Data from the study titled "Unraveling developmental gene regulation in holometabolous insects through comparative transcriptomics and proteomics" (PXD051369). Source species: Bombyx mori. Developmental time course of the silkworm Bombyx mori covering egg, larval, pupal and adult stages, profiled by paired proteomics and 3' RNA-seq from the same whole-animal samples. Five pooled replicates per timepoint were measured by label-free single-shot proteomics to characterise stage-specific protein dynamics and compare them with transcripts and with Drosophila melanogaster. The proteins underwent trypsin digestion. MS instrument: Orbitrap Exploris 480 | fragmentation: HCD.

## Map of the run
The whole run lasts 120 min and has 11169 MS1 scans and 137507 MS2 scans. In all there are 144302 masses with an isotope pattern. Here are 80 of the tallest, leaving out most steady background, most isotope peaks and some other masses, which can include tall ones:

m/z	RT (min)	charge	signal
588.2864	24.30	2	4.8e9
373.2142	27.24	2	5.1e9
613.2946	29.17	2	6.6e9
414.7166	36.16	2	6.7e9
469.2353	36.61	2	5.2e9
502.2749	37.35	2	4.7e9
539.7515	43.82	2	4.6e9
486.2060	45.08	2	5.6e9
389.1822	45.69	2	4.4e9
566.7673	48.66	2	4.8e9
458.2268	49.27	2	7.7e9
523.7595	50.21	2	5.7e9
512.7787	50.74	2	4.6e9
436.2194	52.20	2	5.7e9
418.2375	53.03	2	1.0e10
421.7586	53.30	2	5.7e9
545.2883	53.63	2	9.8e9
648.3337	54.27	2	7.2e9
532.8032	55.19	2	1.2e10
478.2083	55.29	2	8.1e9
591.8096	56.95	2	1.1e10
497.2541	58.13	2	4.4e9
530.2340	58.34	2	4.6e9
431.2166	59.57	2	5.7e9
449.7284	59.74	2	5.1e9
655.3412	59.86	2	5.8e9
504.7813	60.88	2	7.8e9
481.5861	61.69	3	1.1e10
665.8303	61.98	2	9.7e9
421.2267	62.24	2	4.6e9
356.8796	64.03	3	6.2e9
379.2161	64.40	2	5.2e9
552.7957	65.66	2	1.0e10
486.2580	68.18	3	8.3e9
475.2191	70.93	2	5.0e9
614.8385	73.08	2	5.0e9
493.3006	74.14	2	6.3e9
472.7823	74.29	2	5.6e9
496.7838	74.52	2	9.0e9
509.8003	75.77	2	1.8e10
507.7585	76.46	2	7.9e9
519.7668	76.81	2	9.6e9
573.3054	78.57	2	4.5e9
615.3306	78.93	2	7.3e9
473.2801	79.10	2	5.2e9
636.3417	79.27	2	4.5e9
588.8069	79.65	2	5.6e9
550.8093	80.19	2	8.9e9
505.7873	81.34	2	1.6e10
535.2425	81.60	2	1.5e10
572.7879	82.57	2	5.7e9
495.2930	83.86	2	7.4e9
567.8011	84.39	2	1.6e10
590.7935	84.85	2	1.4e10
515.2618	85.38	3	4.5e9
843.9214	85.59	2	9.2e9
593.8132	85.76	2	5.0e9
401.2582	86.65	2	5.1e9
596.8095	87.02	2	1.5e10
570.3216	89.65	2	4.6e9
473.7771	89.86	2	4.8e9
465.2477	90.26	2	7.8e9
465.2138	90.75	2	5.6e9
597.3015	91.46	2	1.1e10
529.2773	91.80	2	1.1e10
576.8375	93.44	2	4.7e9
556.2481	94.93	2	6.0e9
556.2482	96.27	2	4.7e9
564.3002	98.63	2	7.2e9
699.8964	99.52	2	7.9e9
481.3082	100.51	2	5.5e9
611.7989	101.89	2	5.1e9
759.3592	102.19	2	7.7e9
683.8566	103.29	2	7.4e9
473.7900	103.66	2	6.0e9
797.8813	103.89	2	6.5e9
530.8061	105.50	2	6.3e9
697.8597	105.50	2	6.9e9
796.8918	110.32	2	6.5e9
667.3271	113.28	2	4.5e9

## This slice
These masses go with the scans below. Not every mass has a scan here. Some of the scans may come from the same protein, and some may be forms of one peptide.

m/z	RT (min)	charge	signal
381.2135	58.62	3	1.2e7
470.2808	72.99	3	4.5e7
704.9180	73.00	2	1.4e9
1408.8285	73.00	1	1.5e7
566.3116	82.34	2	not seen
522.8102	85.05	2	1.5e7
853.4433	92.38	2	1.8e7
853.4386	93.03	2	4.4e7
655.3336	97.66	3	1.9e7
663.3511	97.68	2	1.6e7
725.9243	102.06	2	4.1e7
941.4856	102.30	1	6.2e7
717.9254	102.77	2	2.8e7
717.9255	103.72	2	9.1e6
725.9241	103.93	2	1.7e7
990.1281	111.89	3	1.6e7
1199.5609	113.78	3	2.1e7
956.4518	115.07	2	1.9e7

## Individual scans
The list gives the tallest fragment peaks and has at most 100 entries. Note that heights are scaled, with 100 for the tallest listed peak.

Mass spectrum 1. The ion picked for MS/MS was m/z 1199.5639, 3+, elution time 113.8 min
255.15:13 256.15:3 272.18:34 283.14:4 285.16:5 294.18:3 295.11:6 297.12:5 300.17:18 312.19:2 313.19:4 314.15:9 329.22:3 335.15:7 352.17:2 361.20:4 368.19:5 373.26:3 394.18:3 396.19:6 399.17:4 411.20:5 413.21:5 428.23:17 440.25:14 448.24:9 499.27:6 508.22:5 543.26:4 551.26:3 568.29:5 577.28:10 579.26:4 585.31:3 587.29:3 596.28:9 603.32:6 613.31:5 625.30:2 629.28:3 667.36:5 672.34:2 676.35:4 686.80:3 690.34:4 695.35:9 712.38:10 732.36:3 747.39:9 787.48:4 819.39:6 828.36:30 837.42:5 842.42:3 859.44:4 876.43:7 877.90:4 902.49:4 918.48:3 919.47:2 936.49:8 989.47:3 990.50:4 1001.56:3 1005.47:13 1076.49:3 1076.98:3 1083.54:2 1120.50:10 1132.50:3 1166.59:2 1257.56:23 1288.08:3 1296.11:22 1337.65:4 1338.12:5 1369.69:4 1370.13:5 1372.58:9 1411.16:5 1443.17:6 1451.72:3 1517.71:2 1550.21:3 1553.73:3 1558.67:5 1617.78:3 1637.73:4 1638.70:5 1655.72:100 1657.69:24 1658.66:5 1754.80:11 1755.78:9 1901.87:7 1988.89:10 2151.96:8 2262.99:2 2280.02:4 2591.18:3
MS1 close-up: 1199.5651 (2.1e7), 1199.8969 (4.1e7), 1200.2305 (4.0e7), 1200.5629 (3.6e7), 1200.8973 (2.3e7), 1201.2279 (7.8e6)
Call: WLQANVFM[+15.9949]PTLQYSFVPWDHDEEAVEIC[+57.0215]R (almost certain, 99%)
Interpreted peaks: 272.18 -> a2; 285.16 -> int ANV; 294.18 -> int PTL-H2O; 295.11 -> int FM[+15.9949]; 300.17 -> b2; 312.19 -> int PTL; 313.19 -> int LQA; 314.15 -> int QAN; 335.15 -> y2; 394.18 -> int VFM[+15.9949]; 399.17 -> int PWD; 411.20 -> b3-NH3; 413.21 -> int QANV; 428.23 -> b3; 440.25 -> int PTLQ; 448.24 -> y3; 499.27 -> b4; 508.22 -> int NVFM[+15.9949]; 577.28 -> y4; 596.28 -> b5-NH3; 603.32 -> int PTLQY; 613.31 -> b5; 629.28 -> y10^2+; 676.35 -> y5; 686.80 -> y11^2+; 695.35 -> b6-NH3; 712.38 -> b6; 747.39 -> y6; 828.36 -> y13^2+; 842.42 -> b7-NH3; 859.44 -> b7; 876.43 -> y7; 877.90 -> y14^2+; 989.47 -> b8-NH3; 1005.47 -> y8; 1076.49 -> y17^2+; 1120.50 -> y9; 1257.56 -> y10; 1296.11 -> y21^2+; 1372.58 -> y11; 1411.16 -> y23-CH4SO^2+; 1443.17 -> y23^2+; 1558.67 -> y12; 1638.70 -> y13-NH3; 1655.72 -> y13; 1754.80 -> y14; 1901.87 -> y15; 1988.89 -> y16; 2151.96 -> y17; 2262.99 -> y18-NH3; 2280.02 -> y18; 2591.18 -> y21

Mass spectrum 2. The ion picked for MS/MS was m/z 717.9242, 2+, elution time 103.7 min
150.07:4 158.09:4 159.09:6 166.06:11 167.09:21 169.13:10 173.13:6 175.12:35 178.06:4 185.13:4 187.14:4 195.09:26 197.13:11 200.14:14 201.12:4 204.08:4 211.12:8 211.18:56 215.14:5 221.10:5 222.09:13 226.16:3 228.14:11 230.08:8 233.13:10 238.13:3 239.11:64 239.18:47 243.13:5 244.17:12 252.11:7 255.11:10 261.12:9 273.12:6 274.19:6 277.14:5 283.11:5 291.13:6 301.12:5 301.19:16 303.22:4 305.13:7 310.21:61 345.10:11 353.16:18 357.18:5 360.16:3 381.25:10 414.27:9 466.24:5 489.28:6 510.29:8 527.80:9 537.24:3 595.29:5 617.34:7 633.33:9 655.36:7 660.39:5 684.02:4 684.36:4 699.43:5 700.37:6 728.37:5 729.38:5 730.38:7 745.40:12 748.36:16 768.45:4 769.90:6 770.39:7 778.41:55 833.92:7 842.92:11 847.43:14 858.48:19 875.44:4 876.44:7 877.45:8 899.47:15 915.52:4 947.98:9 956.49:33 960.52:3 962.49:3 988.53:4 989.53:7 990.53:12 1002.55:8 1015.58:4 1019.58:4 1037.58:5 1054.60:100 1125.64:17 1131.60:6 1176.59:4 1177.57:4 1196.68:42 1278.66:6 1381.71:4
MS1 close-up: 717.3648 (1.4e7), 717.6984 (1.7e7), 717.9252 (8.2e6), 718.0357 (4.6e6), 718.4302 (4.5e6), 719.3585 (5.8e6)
Call: [+26.0157]-VLAAPVLQQGAVSR (highly likely, 85%)
Interpreted peaks: 158.09 -> y1-NH3; 175.12 -> y1; 211.18 -> a2; 228.14 -> int GAV; 239.18 -> b2; 310.21 -> b3; 381.25 -> b4; 489.28 -> y5; 527.80 -> y10^2+; 617.34 -> y6; 728.37 -> y7-NH3; 745.40 -> y7; 858.48 -> y8; 1037.58 -> y10-NH3; 1054.60 -> y10; 1125.64 -> y11; 1196.68 -> y12

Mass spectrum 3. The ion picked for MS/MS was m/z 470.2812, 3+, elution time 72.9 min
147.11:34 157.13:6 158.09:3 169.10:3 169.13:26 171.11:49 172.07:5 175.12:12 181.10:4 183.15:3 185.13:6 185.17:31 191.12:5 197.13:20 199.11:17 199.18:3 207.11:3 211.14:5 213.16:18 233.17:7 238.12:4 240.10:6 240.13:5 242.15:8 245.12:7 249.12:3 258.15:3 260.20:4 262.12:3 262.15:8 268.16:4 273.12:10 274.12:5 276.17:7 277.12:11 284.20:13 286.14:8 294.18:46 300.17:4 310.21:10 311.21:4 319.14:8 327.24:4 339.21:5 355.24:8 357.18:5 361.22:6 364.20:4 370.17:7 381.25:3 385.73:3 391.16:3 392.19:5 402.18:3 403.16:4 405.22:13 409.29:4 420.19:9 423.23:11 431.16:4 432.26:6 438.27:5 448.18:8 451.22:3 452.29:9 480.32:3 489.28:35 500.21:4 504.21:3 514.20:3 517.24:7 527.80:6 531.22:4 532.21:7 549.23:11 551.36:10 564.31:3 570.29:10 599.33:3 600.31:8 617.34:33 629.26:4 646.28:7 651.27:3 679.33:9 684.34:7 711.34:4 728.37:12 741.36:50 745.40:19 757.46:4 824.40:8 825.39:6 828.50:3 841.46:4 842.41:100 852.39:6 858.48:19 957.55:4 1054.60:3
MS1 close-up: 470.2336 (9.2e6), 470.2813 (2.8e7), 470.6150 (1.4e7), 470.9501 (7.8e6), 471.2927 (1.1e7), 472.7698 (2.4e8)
Compared with scan 2, this peptide measures about 26.01 Da lighter. Shared peaks include scan 2's y1, y5, y6, y7, y8, y10 and y10^2+. Moved by the same mass: that scan's b2 to 213.16, b3 to 284.20, b4 to 355.24.
Call: VLAAPVLQQGAVSR (almost certain, 99%)
Interpreted peaks: 158.09 -> y1-NH3; 175.12 -> y1; 185.17 -> a2; 213.16 -> b2; 240.13 -> int AAP; 245.12 -> y2-NH3; 258.15 -> int AVS; 262.15 -> y2; 268.16 -> int APV; 284.20 -> b3; 300.17 -> y6-H2O^2+; 310.21 -> int PVL; 327.24 -> a4; 339.21 -> int AAPV; 355.24 -> b4; 361.22 -> y3; 364.20 -> y7-H2O^2+; 381.25 -> int APVL; 432.26 -> y4; 438.27 -> int PVLQ; 452.29 -> b5; 489.28 -> y5; 527.80 -> y10^2+; 551.36 -> b6; 599.33 -> y6-H2O; 600.31 -> y6-NH3; 617.34 -> y6; 728.37 -> y7-NH3; 745.40 -> y7; 841.46 -> y8-NH3; 858.48 -> y8; 957.55 -> y9; 1054.60 -> y10

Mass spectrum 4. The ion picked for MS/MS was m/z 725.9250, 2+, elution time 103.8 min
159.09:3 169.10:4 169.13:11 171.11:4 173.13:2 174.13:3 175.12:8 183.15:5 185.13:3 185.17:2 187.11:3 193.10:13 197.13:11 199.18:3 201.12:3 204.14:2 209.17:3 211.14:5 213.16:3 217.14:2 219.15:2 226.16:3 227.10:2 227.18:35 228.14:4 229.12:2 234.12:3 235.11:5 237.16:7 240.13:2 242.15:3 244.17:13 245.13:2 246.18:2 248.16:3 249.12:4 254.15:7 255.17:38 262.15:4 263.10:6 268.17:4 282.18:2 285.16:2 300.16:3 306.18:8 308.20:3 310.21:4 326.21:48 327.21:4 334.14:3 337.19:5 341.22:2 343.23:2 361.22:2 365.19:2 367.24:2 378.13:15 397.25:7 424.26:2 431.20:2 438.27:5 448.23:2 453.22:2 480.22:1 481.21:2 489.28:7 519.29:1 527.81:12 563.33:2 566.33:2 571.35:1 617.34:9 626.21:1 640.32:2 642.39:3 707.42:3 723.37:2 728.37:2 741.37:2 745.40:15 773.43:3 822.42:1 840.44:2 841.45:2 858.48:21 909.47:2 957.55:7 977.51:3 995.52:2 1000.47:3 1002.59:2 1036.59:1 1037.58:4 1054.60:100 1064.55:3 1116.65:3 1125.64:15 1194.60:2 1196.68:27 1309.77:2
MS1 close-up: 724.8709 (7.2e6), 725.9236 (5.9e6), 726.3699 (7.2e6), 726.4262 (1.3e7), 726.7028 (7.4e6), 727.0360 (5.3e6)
Against scan 3, the neutral mass is about 42.01 Da heavier. Shared peaks include scan 3's y3, y5, y6, y7, y8, y9, y10 and y10^2+. Moved by the same mass: that scan's b2 to 255.17, b3 to 326.21, b4 to 397.25.
Call: [+42.0106]-VLAAPVLQQGAVSR (highly likely, 85%)
Interpreted peaks: 169.10 -> int AP; 169.13 -> int PV-CO; 171.11 -> int AV; 175.12 -> y1; 185.13 -> int LA; 185.17 -> int VL-CO; 187.11 -> int VS; 197.13 -> int PV; 213.16 -> int VL; 227.18 -> a2; 228.14 -> int GAV; 237.16 -> b2-H2O; 240.13 -> int AAP; 242.15 -> int LQ; 245.13 -> y2-NH3; 255.17 -> b2; 262.15 -> y2; 268.17 -> int APV; 308.20 -> b3-H2O; 310.21 -> int PVL; 326.21 -> b3; 341.22 -> int VLQ; 361.22 -> y3; 397.25 -> b4; 438.27 -> int PVLQ; 489.28 -> y5; 519.29 -> y10-NH3^2+; 527.81 -> y10^2+; 563.33 -> y11^2+; 566.33 -> int PVLQQ; 617.34 -> y6; 728.37 -> y7-NH3; 745.40 -> y7; 841.45 -> y8-NH3; 858.48 -> y8; 957.55 -> y9; 1036.59 -> y10-H2O; 1037.58 -> y10-NH3; 1054.60 -> y10; 1125.64 -> y11; 1196.68 -> y12; 1309.77 -> y13

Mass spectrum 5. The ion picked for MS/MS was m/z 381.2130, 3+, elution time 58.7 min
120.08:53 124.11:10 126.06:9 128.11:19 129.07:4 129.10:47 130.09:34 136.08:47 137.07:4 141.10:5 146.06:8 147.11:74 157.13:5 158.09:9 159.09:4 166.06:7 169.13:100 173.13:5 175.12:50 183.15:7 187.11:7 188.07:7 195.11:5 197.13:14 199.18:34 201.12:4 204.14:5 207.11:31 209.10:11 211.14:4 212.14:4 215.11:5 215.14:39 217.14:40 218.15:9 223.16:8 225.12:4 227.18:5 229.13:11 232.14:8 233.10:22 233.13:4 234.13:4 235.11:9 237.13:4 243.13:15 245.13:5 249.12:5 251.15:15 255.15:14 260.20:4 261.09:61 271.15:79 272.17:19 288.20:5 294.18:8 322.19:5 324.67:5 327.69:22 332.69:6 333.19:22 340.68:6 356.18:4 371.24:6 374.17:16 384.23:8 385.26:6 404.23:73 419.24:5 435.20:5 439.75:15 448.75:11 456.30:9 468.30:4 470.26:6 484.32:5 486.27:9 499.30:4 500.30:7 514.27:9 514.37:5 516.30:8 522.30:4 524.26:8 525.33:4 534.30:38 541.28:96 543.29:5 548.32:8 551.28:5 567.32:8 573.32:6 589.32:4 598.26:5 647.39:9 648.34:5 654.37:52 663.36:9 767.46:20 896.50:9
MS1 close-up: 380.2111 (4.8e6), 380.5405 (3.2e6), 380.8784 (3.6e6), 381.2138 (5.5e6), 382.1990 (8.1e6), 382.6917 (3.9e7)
Call: LMEIIHATGR picked at isotope +1 (almost certain, 99%)
Interpreted peaks: 158.09 -> y1-NH3; 175.12 -> y1; 215.11 -> y2-NH3; 217.14 -> a2; 232.14 -> y2; 245.13 -> b2; 271.15 -> y5^2+; 322.19 -> int IHA; 327.69 -> y6^2+; 333.19 -> y3; 374.17 -> b3; 384.23 -> y7^2+; 404.23 -> y4; 439.75 -> y8-H2O^2+; 448.75 -> y8^2+; 514.27 -> y9^2+; 524.26 -> y5-NH3; 541.28 -> y5; 654.37 -> y6; 767.46 -> y7; 896.50 -> y8

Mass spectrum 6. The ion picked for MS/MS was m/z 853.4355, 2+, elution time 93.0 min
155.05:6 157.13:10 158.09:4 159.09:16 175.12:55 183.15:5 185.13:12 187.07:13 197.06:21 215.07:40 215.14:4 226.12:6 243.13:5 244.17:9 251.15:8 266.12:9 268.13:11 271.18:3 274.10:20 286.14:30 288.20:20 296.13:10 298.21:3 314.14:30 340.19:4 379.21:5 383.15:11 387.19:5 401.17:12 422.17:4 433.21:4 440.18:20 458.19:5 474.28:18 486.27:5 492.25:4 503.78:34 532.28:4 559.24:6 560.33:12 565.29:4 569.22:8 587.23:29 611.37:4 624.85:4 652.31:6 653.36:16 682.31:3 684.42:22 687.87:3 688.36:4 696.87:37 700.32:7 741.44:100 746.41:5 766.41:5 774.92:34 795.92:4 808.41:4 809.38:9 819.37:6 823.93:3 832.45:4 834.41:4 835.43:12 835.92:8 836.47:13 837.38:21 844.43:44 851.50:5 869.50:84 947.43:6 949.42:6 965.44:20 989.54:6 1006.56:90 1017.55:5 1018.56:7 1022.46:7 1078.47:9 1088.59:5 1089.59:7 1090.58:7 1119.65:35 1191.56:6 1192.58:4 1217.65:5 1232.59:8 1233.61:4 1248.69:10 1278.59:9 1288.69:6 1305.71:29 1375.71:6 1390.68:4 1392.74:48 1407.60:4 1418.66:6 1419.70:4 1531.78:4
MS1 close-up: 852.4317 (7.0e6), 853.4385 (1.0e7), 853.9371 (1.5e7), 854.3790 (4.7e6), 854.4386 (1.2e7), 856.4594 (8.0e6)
Call: DGVT[+27.9949]GELHQGPLWLR (less likely, 25%); or [+27.9949]-DGVTGELHQGPLWLR (less likely, 10%)
Same sequence; the site is what is uncertain.
Interpreted peaks under the best match: 155.05 -> b2-H2O; 158.09 -> y1-NH3; 159.09 -> imm W; 175.12 -> y1; 187.07 -> int T[+27.9949]G; 215.14 -> int EL-CO; 243.13 -> int EL; 251.15 -> int LH; 266.12 -> int HQ; 268.13 -> int GVT[+27.9949]-H2O; 271.18 -> y2-NH3; 286.14 -> int GVT[+27.9949]; 288.20 -> y2; 379.21 -> int LHQ; 383.15 -> b4-H2O; 401.17 -> b4; 440.18 -> b5-H2O; 458.19 -> b5; 474.28 -> y3; 503.78 -> y8^2+; 559.24 -> a6; 560.33 -> y9^2+; 569.22 -> b6-H2O; 587.23 -> b6; 624.85 -> y10^2+; 653.36 -> y11^2+; 684.42 -> y5; 700.32 -> b7; 741.44 -> y6; 795.92 -> y14^2+; 809.38 -> a8; 819.37 -> b8-H2O; 837.38 -> b8; 844.43 -> p-H2O^2+; 869.50 -> y7; 947.43 -> b9-H2O; 965.44 -> b9; 989.54 -> y8-NH3; 1006.56 -> y8; 1022.46 -> b10; 1119.65 -> y9; 1232.59 -> b12; 1248.69 -> y10; 1288.69 -> y11-NH3; 1305.71 -> y11

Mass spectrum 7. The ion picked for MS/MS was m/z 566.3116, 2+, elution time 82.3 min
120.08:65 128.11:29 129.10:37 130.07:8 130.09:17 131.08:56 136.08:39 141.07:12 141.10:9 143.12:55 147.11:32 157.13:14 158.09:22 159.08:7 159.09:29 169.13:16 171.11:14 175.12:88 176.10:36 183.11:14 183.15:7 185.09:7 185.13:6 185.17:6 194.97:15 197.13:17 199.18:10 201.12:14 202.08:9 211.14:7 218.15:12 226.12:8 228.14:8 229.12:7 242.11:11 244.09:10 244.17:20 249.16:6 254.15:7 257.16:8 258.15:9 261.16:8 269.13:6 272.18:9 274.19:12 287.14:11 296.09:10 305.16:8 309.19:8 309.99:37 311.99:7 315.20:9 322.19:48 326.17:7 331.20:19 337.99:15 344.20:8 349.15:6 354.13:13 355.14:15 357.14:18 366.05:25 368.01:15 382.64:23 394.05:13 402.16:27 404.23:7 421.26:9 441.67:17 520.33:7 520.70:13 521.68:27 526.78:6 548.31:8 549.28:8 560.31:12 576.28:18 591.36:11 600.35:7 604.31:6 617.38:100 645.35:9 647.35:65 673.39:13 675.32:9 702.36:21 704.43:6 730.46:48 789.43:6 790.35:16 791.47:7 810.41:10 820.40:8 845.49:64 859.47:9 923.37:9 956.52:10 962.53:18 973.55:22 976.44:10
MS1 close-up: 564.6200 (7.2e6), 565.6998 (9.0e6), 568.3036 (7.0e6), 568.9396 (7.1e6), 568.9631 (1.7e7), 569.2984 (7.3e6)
Call: [+57.0215]-TQDLPVFVR (highly likely, 90%)
Interpreted peaks: 120.08 -> imm F; 131.08 -> a1; 158.09 -> y1-NH3; 159.08 -> b1; 175.12 -> y1; 257.16 -> y2-NH3; 269.13 -> b2-H2O; 274.19 -> y2; 287.14 -> b2; 309.19 -> y5^2+; 326.17 -> int DLP; 344.20 -> int PVF; 402.16 -> b3; 404.23 -> y3-NH3; 421.26 -> y3; 520.33 -> y4; 600.35 -> y5-NH3; 617.38 -> y5; 730.46 -> y6; 845.49 -> y7; 956.52 -> y8-NH3; 973.55 -> y8

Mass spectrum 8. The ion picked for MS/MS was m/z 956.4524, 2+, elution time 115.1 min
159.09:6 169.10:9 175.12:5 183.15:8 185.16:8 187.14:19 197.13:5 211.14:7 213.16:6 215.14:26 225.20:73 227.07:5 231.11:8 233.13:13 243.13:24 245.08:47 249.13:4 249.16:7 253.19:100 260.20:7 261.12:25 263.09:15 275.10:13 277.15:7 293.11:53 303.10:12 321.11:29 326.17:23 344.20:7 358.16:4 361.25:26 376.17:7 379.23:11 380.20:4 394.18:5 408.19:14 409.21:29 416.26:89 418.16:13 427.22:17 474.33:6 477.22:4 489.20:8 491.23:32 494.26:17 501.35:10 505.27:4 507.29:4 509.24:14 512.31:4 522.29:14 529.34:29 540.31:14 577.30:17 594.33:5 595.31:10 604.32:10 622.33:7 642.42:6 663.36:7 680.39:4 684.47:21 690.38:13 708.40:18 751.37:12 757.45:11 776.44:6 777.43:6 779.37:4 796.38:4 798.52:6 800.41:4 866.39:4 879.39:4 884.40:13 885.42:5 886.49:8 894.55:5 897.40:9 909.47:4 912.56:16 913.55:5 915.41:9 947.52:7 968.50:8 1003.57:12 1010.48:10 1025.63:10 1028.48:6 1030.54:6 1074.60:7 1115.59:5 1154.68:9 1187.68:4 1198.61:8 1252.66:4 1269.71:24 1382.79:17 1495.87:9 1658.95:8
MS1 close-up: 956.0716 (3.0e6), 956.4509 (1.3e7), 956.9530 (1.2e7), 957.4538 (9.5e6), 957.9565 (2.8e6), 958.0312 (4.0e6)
Call: [+42.0106]-DYPAPLDTLPYFTLED (highly likely, 85%)
Interpreted peaks: 245.08 -> y2-H2O; 263.09 -> y2; 293.11 -> a2; 303.10 -> b2-H2O; 321.11 -> b2; 358.16 -> y3-H2O; 376.17 -> y3; 418.16 -> b3; 477.22 -> y4; 489.20 -> b4; 866.39 -> y7-H2O; 884.40 -> y7; 897.40 -> b8-H2O; 915.41 -> b8; 1010.48 -> b9-H2O; 1028.48 -> b9

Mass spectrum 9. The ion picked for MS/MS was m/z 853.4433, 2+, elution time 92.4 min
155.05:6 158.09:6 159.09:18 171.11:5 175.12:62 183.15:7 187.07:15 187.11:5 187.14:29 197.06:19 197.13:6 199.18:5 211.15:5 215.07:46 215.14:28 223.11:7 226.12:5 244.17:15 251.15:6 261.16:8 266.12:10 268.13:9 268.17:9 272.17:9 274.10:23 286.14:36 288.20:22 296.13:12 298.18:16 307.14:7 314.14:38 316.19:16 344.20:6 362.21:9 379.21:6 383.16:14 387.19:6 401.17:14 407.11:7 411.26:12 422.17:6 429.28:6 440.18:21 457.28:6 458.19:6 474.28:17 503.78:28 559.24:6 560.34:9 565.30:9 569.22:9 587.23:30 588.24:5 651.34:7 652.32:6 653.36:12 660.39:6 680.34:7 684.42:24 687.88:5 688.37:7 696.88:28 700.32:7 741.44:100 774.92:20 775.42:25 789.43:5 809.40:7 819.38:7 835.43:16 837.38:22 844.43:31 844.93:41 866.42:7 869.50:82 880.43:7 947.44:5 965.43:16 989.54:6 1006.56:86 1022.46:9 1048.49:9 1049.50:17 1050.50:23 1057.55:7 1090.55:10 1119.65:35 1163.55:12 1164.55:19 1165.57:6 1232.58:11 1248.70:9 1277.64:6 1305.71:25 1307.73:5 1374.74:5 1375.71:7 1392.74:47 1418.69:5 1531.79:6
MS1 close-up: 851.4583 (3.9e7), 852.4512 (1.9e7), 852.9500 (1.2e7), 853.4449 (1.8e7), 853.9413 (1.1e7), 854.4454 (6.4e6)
Call: [+27.9949]-DGVTGELHQGPLWLR (about even, 40%); or DGVT[+27.9949]GELHQGPLWLR (less likely, 10%)
Same sequence; the site is what is uncertain.
Interpreted peaks under the best match: 158.09 -> y1-NH3; 159.09 -> imm W; 175.12 -> y1; 183.15 -> int PL-CO; 187.07 -> int GE; 211.15 -> int PL; 251.15 -> int LH; 266.12 -> int HQ; 268.17 -> int GPL; 288.20 -> y2; 379.21 -> int LHQ; 383.16 -> b4-H2O; 387.19 -> int VTGE; 401.17 -> b4; 440.18 -> b5-H2O; 458.19 -> b5; 474.28 -> y3; 503.78 -> y8^2+; 569.22 -> b6-H2O; 587.23 -> b6; 653.36 -> y11^2+; 684.42 -> y5; 700.32 -> b7; 741.44 -> y6; 837.38 -> b8; 844.43 -> p-H2O^2+; 844.93 -> p-NH3^2+; 869.50 -> y7; 965.43 -> b9; 989.54 -> y8-NH3; 1006.56 -> y8; 1022.46 -> b10; 1119.65 -> y9; 1248.70 -> y10; 1305.71 -> y11

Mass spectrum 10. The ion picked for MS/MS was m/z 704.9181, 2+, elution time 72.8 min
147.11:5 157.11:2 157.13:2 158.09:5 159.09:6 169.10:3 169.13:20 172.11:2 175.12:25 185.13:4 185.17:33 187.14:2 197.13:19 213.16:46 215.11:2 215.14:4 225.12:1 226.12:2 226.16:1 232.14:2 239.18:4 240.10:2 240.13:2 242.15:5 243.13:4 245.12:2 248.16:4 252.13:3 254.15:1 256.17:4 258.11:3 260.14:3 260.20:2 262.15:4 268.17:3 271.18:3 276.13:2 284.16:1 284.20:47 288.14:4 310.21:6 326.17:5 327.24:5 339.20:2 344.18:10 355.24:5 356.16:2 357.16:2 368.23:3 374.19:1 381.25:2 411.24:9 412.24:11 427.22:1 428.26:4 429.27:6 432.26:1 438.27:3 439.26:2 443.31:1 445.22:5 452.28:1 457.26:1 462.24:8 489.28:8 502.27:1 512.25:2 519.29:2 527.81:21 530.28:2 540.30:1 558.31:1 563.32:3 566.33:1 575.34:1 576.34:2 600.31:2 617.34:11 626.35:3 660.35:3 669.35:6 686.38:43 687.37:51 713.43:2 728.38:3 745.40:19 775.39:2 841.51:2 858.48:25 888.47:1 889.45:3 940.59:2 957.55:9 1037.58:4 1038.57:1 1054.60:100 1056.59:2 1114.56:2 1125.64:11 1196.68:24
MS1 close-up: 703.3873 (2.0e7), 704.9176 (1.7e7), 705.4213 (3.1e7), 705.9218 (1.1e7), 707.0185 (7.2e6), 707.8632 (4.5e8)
The same neutral mass as scan 3, at another charge and at about the same time. The peaks in common include scan 3's y4, y5, y6, y7, y8, y9, y10 and y10^2+.
Call: VLAAPVLQQGAVSR (almost certain, 99%)
Interpreted peaks: 157.11 -> y1-H2O; 157.13 -> int LA-CO; 158.09 -> y1-NH3; 169.10 -> int AP; 169.13 -> int PV-CO; 175.12 -> y1; 185.13 -> int LA; 185.17 -> a2; 197.13 -> int PV; 213.16 -> b2; 240.13 -> int AAP; 242.15 -> int LQ; 245.12 -> y2-NH3; 256.17 -> int LAA; 262.15 -> y2; 268.17 -> int APV; 284.20 -> b3; 310.21 -> int PVL; 327.24 -> a4; 339.20 -> int AAPV; 355.24 -> b4; 381.25 -> int APVL; 432.26 -> y4; 438.27 -> int PVLQ; 452.28 -> b5; 489.28 -> y5; 519.29 -> y10-NH3^2+; 527.81 -> y10^2+; 563.32 -> y11^2+; 566.33 -> int PVLQQ; 600.31 -> y6-NH3; 617.34 -> y6; 728.38 -> y7-NH3; 745.40 -> y7; 858.48 -> y8; 957.55 -> y9; 1037.58 -> y10-NH3; 1054.60 -> y10; 1125.64 -> y11; 1196.68 -> y12

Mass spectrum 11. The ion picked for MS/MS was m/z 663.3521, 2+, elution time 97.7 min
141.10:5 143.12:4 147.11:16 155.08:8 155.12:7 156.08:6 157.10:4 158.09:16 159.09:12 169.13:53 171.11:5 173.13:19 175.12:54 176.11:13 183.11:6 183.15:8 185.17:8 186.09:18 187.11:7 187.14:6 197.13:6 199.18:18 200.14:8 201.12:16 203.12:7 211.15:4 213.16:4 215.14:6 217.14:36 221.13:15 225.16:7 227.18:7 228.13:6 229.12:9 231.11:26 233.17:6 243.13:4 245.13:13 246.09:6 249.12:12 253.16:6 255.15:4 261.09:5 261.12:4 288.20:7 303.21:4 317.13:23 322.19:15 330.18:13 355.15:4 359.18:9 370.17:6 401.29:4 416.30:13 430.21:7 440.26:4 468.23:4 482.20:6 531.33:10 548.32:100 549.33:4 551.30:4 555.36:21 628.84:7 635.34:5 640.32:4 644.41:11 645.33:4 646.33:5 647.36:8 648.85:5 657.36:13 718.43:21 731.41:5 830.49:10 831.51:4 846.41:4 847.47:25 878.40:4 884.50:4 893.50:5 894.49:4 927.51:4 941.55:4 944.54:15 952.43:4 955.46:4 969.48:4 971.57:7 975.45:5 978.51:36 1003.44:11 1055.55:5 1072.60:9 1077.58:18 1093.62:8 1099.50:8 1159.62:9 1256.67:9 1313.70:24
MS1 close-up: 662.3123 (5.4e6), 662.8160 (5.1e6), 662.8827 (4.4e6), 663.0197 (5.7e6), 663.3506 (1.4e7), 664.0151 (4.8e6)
Call: FTVMEYPLAVR (almost certain, 99%)
Interpreted peaks: 158.09 -> y1-NH3; 175.12 -> y1; 221.13 -> a2; 231.11 -> b2-H2O; 249.12 -> b2; 330.18 -> b3-H2O; 555.36 -> y5; 718.43 -> y6; 847.47 -> y7; 978.51 -> y8; 1077.58 -> y9

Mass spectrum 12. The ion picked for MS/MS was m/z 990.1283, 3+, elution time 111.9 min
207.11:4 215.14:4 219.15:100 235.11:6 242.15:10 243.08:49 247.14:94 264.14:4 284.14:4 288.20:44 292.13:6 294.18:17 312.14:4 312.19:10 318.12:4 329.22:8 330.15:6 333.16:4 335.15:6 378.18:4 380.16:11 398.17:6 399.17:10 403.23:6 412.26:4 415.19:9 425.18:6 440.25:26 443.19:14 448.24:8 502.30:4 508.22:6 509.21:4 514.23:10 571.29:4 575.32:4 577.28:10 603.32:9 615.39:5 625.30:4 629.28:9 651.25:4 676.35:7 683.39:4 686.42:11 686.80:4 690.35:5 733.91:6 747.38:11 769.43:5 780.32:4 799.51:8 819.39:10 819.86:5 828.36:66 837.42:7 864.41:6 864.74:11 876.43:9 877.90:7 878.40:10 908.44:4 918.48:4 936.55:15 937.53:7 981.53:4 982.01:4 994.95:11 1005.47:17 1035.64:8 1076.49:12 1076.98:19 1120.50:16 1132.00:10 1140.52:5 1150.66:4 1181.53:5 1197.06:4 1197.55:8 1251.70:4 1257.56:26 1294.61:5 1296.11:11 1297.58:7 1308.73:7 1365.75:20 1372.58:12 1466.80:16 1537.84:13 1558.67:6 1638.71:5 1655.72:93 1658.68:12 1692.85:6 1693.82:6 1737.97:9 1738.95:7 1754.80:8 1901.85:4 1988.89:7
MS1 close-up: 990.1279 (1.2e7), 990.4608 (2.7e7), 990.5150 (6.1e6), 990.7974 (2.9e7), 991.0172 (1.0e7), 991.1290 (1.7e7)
Compared with scan 1, the neutral mass is about 628.31 Da lighter. Shared peaks include that scan's y12, y13, y13^2+, y14, y14^2+, y15, y16 and y21^2+.
Call: VFMPTLQYSFVPWDHDEEAVEIC[+57.0215]R (almost certain, 99%)
Interpreted peaks: 207.11 -> int SF-CO; 215.14 -> int TL; 219.15 -> a2; 235.11 -> int SF; 242.15 -> int LQ; 247.14 -> b2; 264.14 -> int QY-CO; 284.14 -> int PW; 292.13 -> int QY; 294.18 -> int PTL-H2O; 312.14 -> int MPT-H2O; 312.19 -> int PTL; 318.12 -> y2-NH3; 330.15 -> int MPT; 335.15 -> y2; 378.18 -> b3; 380.16 -> int YSF-H2O; 398.17 -> int YSF; 399.17 -> int PWD; 440.25 -> int PTLQ; 448.24 -> y3; 577.28 -> y4; 603.32 -> int PTLQY; 629.28 -> y10^2+; 676.35 -> y5; 686.80 -> y11^2+; 690.35 -> int PTLQYS; 747.38 -> y6; 819.86 -> y13-NH3^2+; 828.36 -> y13^2+; 864.41 -> y21^3+; 864.74 -> y21^3+ isotope; 876.43 -> y7; 877.90 -> y14^2+; 878.40 -> y14^2+ isotope; 994.95 -> y16^2+; 1005.47 -> y8; 1120.50 -> y9; 1132.00 -> y18-NH3^2+; 1140.52 -> y18^2+; 1197.06 -> y19^2+; 1197.55 -> y19^2+ isotope; 1257.56 -> y10; 1296.11 -> y21^2+; 1372.58 -> y11; 1558.67 -> y12; 1655.72 -> y13; 1693.82 -> b14-H2O; 1754.80 -> y14; 1901.85 -> y15; 1988.89 -> y16

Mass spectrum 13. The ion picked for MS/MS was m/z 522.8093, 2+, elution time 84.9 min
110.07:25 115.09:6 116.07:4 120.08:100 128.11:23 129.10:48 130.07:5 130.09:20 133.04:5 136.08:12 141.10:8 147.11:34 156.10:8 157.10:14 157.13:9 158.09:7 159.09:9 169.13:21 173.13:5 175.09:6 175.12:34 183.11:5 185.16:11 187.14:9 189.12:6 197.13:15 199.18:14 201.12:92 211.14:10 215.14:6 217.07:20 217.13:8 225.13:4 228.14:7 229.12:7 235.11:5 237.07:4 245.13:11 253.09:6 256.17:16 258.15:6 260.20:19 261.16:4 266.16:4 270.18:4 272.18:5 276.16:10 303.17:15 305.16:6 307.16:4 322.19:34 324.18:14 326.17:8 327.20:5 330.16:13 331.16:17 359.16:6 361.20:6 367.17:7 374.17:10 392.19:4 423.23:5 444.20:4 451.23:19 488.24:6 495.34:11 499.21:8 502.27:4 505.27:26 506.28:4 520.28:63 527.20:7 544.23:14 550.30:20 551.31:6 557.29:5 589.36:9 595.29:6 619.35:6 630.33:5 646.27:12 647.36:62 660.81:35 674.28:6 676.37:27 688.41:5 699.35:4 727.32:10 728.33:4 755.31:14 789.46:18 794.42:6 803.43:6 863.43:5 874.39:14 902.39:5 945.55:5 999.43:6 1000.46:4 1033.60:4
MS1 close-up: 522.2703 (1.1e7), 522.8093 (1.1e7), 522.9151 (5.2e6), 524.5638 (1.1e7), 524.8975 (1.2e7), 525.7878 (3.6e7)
Call: VGVIGVPFEK (almost certain, 99%)
Interpreted peaks: 120.08 -> imm F; 129.10 -> a2; 130.09 -> y1-NH3; 147.11 -> y1; 157.10 -> b2; 256.17 -> b3; 258.15 -> y2-H2O; 270.18 -> int GVI; 276.16 -> y2; 327.20 -> int GVIG; 374.17 -> int PFE; 423.23 -> y3; 502.27 -> y4-H2O; 520.28 -> y4; 619.35 -> y5; 676.37 -> y6; 789.46 -> y7; 945.55 -> y9

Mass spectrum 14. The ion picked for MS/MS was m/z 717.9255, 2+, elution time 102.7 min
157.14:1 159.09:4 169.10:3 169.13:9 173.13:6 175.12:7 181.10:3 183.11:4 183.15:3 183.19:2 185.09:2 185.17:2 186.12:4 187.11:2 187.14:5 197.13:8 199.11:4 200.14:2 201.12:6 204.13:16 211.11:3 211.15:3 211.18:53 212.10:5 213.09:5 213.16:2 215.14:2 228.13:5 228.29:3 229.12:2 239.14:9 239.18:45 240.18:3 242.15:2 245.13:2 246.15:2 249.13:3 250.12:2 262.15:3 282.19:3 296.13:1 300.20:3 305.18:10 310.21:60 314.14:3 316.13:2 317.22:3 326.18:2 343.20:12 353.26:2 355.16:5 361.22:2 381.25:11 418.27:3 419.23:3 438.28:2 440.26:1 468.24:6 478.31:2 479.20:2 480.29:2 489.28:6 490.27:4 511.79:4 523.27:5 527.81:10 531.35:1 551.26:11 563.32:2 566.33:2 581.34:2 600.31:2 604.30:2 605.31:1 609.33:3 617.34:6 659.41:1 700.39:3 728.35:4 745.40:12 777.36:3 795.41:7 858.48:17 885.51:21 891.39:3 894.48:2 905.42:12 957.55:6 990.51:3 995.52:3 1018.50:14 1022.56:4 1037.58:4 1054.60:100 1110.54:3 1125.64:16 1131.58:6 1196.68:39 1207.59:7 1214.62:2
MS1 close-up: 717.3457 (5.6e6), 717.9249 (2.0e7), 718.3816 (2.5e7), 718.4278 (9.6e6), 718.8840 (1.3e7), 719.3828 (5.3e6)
The same precursor as scan 2. Shared peaks include scan 2's y5, y6, y7, y8, y10, y10^2+, y11 and y12.
Call: [+26.0157]-VLAAPVLQQGAVSR (highly likely, 85%)
Interpreted peaks: 169.10 -> int AP; 169.13 -> int PV-CO; 175.12 -> y1; 197.13 -> int PV; 211.18 -> a2; 213.16 -> int VL; 228.13 -> int GAV; 239.18 -> b2; 262.15 -> y2; 310.21 -> b3; 361.22 -> y3; 381.25 -> b4; 438.28 -> int PVLQ; 478.31 -> b5; 489.28 -> y5; 527.81 -> y10^2+; 563.32 -> y11^2+; 566.33 -> int PVLQQ; 600.31 -> y6-NH3; 617.34 -> y6; 745.40 -> y7; 858.48 -> y8; 957.55 -> y9; 1037.58 -> y10-NH3; 1054.60 -> y10; 1125.64 -> y11; 1196.68 -> y12

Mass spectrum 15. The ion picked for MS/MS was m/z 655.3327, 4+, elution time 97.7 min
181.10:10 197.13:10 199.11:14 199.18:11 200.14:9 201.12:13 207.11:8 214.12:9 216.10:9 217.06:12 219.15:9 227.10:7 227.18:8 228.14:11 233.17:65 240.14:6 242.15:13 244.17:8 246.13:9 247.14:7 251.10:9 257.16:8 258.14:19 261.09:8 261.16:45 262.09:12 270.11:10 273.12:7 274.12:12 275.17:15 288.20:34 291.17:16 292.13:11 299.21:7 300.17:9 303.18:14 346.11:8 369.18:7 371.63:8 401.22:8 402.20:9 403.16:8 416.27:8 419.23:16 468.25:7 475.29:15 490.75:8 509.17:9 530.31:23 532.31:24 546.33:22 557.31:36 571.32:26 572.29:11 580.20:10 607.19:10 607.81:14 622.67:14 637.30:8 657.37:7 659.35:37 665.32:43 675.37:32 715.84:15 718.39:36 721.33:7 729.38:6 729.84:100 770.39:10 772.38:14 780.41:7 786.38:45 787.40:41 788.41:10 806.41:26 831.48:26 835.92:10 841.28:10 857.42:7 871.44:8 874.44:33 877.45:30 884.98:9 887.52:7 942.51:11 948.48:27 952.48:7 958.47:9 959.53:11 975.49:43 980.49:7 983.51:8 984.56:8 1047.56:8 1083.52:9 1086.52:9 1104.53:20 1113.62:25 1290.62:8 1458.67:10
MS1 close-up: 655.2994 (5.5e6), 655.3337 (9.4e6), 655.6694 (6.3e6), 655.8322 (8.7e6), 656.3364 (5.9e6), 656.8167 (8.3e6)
Call: KYTHLHAEYADEIVAAMEASIQK (almost certain, 99%)
Interpreted peaks: 242.15 -> int VAA; 257.16 -> y2-H2O; 258.14 -> y2-NH3; 275.17 -> y2; 475.29 -> y4; 490.75 -> b8^2+; 546.33 -> y5; 572.29 -> b9^2+; 607.81 -> b10^2+; 657.37 -> y6-H2O; 665.32 -> b11^2+; 675.37 -> y6; 721.33 -> b12-NH3^2+; 729.38 -> y14-H2O^2+; 729.84 -> b12^2+; 780.41 -> b6; 786.38 -> b13^2+; 788.41 -> y7-H2O; 806.41 -> y7; 835.92 -> b14^2+; 871.44 -> b15^2+; 877.45 -> y8; 948.48 -> y9; 980.49 -> b8; 1047.56 -> y10; 1104.53 -> y20-H2O^2+; 1458.67 -> b12
Probable second peptide in the scan: LFVGGLSWETSQENLQR [z=3] - 261.16 -> b2; 303.18 -> y2; 416.27 -> y3; 530.31 -> y4; 659.35 -> y5; 874.44 -> y7; 975.49 -> y8; 1290.62 -> y10

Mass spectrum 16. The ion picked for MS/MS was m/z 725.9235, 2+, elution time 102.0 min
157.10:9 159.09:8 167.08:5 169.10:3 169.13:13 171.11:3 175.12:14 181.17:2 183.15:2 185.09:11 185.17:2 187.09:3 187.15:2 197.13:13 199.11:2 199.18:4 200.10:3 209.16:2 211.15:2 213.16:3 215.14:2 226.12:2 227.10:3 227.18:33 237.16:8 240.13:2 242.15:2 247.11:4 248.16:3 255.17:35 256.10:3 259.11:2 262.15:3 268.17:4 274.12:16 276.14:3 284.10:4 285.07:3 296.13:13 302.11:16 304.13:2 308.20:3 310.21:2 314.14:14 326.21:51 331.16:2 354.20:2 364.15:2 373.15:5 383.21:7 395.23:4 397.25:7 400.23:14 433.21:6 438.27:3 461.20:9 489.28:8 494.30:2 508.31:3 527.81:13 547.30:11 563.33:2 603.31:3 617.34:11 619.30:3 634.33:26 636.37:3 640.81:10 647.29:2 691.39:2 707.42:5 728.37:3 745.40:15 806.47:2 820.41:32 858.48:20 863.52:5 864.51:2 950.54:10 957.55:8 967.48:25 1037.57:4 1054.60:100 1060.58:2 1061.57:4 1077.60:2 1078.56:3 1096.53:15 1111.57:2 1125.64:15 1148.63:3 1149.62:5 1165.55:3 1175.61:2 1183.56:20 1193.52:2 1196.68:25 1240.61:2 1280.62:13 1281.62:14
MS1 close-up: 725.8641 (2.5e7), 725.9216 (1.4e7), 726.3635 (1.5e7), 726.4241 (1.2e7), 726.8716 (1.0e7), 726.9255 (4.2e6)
Same precursor as scan 4, but 2 min earlier. The peaks in common include that scan's y7, y8, y9, y10, y10^2+, y11, y11^2+ and y12.
Call: [+42.0106]-VLAAPVLQQGAVSR (more likely than not, 80%)
Interpreted peaks: 169.10 -> int AP; 169.13 -> int PV-CO; 171.11 -> int AV; 175.12 -> y1; 185.17 -> int VL-CO; 197.13 -> int PV; 213.16 -> int VL; 227.18 -> a2; 237.16 -> b2-H2O; 240.13 -> int AAP; 242.15 -> int LQ; 255.17 -> b2; 262.15 -> y2; 268.17 -> int APV; 308.20 -> b3-H2O; 310.21 -> int PVL; 326.21 -> b3; 397.25 -> b4; 438.27 -> int PVLQ; 489.28 -> y5; 494.30 -> b5; 527.81 -> y10^2+; 563.33 -> y11^2+; 617.34 -> y6; 728.37 -> y7-NH3; 745.40 -> y7; 858.48 -> y8; 957.55 -> y9; 1037.57 -> y10-NH3; 1054.60 -> y10; 1125.64 -> y11; 1196.68 -> y12

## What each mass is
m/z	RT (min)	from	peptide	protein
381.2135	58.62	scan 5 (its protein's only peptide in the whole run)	LMEIIHATGR picked at isotope +1	Arginase (Q2F6C6) (rests on one peptide)
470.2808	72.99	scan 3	VLAAPVLQQGAVSR	Uncharacterized protein (A0A8R1WG29)
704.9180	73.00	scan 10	VLAAPVLQQGAVSR	Uncharacterized protein (A0A8R1WG29)
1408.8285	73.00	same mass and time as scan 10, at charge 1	VLAAPVLQQGAVSR	Uncharacterized protein (A0A8R1WG29)
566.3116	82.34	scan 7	[+57.0215]-TQDLPVFVR	Uncharacterized protein (A0A8R1WG29)
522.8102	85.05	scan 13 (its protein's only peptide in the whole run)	VGVIGVPFEK	Arginase (Q2F6C6) (rests on one peptide)
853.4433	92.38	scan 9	[+27.9949]-DGVTGELHQGPLWLR (only a guess)	Uncharacterized protein (A0A8R1WG29), if the peptide is right
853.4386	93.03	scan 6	DGVT[+27.9949]GELHQGPLWLR (only a guess)	Uncharacterized protein (A0A8R1WG29), if the peptide is right
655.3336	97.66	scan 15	KYTHLHAEYADEIVAAMEASIQK	Uncharacterized protein (A0A8R1WG29)
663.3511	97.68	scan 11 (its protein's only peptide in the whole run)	FTVMEYPLAVR	Lipase domain-containing protein (A0A8R2GCG3) (rests on one peptide)
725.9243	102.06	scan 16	[+42.0106]-VLAAPVLQQGAVSR (uncertain)	Uncharacterized protein (A0A8R1WG29), if the peptide is right
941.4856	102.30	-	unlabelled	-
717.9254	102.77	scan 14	[+26.0157]-VLAAPVLQQGAVSR	Uncharacterized protein (A0A8R1WG29)
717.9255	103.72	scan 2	[+26.0157]-VLAAPVLQQGAVSR	Uncharacterized protein (A0A8R1WG29)
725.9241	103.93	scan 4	[+42.0106]-VLAAPVLQQGAVSR	Uncharacterized protein (A0A8R1WG29)
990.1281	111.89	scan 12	VFMPTLQYSFVPWDHDEEAVEIC[+57.0215]R	Uncharacterized protein (A0A8R1WG29)
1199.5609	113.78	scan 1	WLQANVFM[+15.9949]PTLQYSFVPWDHDEEAVEIC[+57.0215]R	Uncharacterized protein (A0A8R1WG29)
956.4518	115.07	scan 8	[+42.0106]-DYPAPLDTLPYFTLED	Uncharacterized protein (A0A8R1WG29)

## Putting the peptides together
- Scans 1, 2, 3, 4, 7, 8, 10, 12, 14 and 15: 6 peptides of Uncharacterized protein (A0A8R1WG29). These scans cover residues 421-429, 483-534, 565-578 and 604-619 of its 619 residues. Scans 6, 9 and 16 may belong here too.
- Scans 5 and 13: 2 peptides of Arginase (692793, Q2F6C6). These scans cover residues 23-32 and 276-285 of its 342 residues.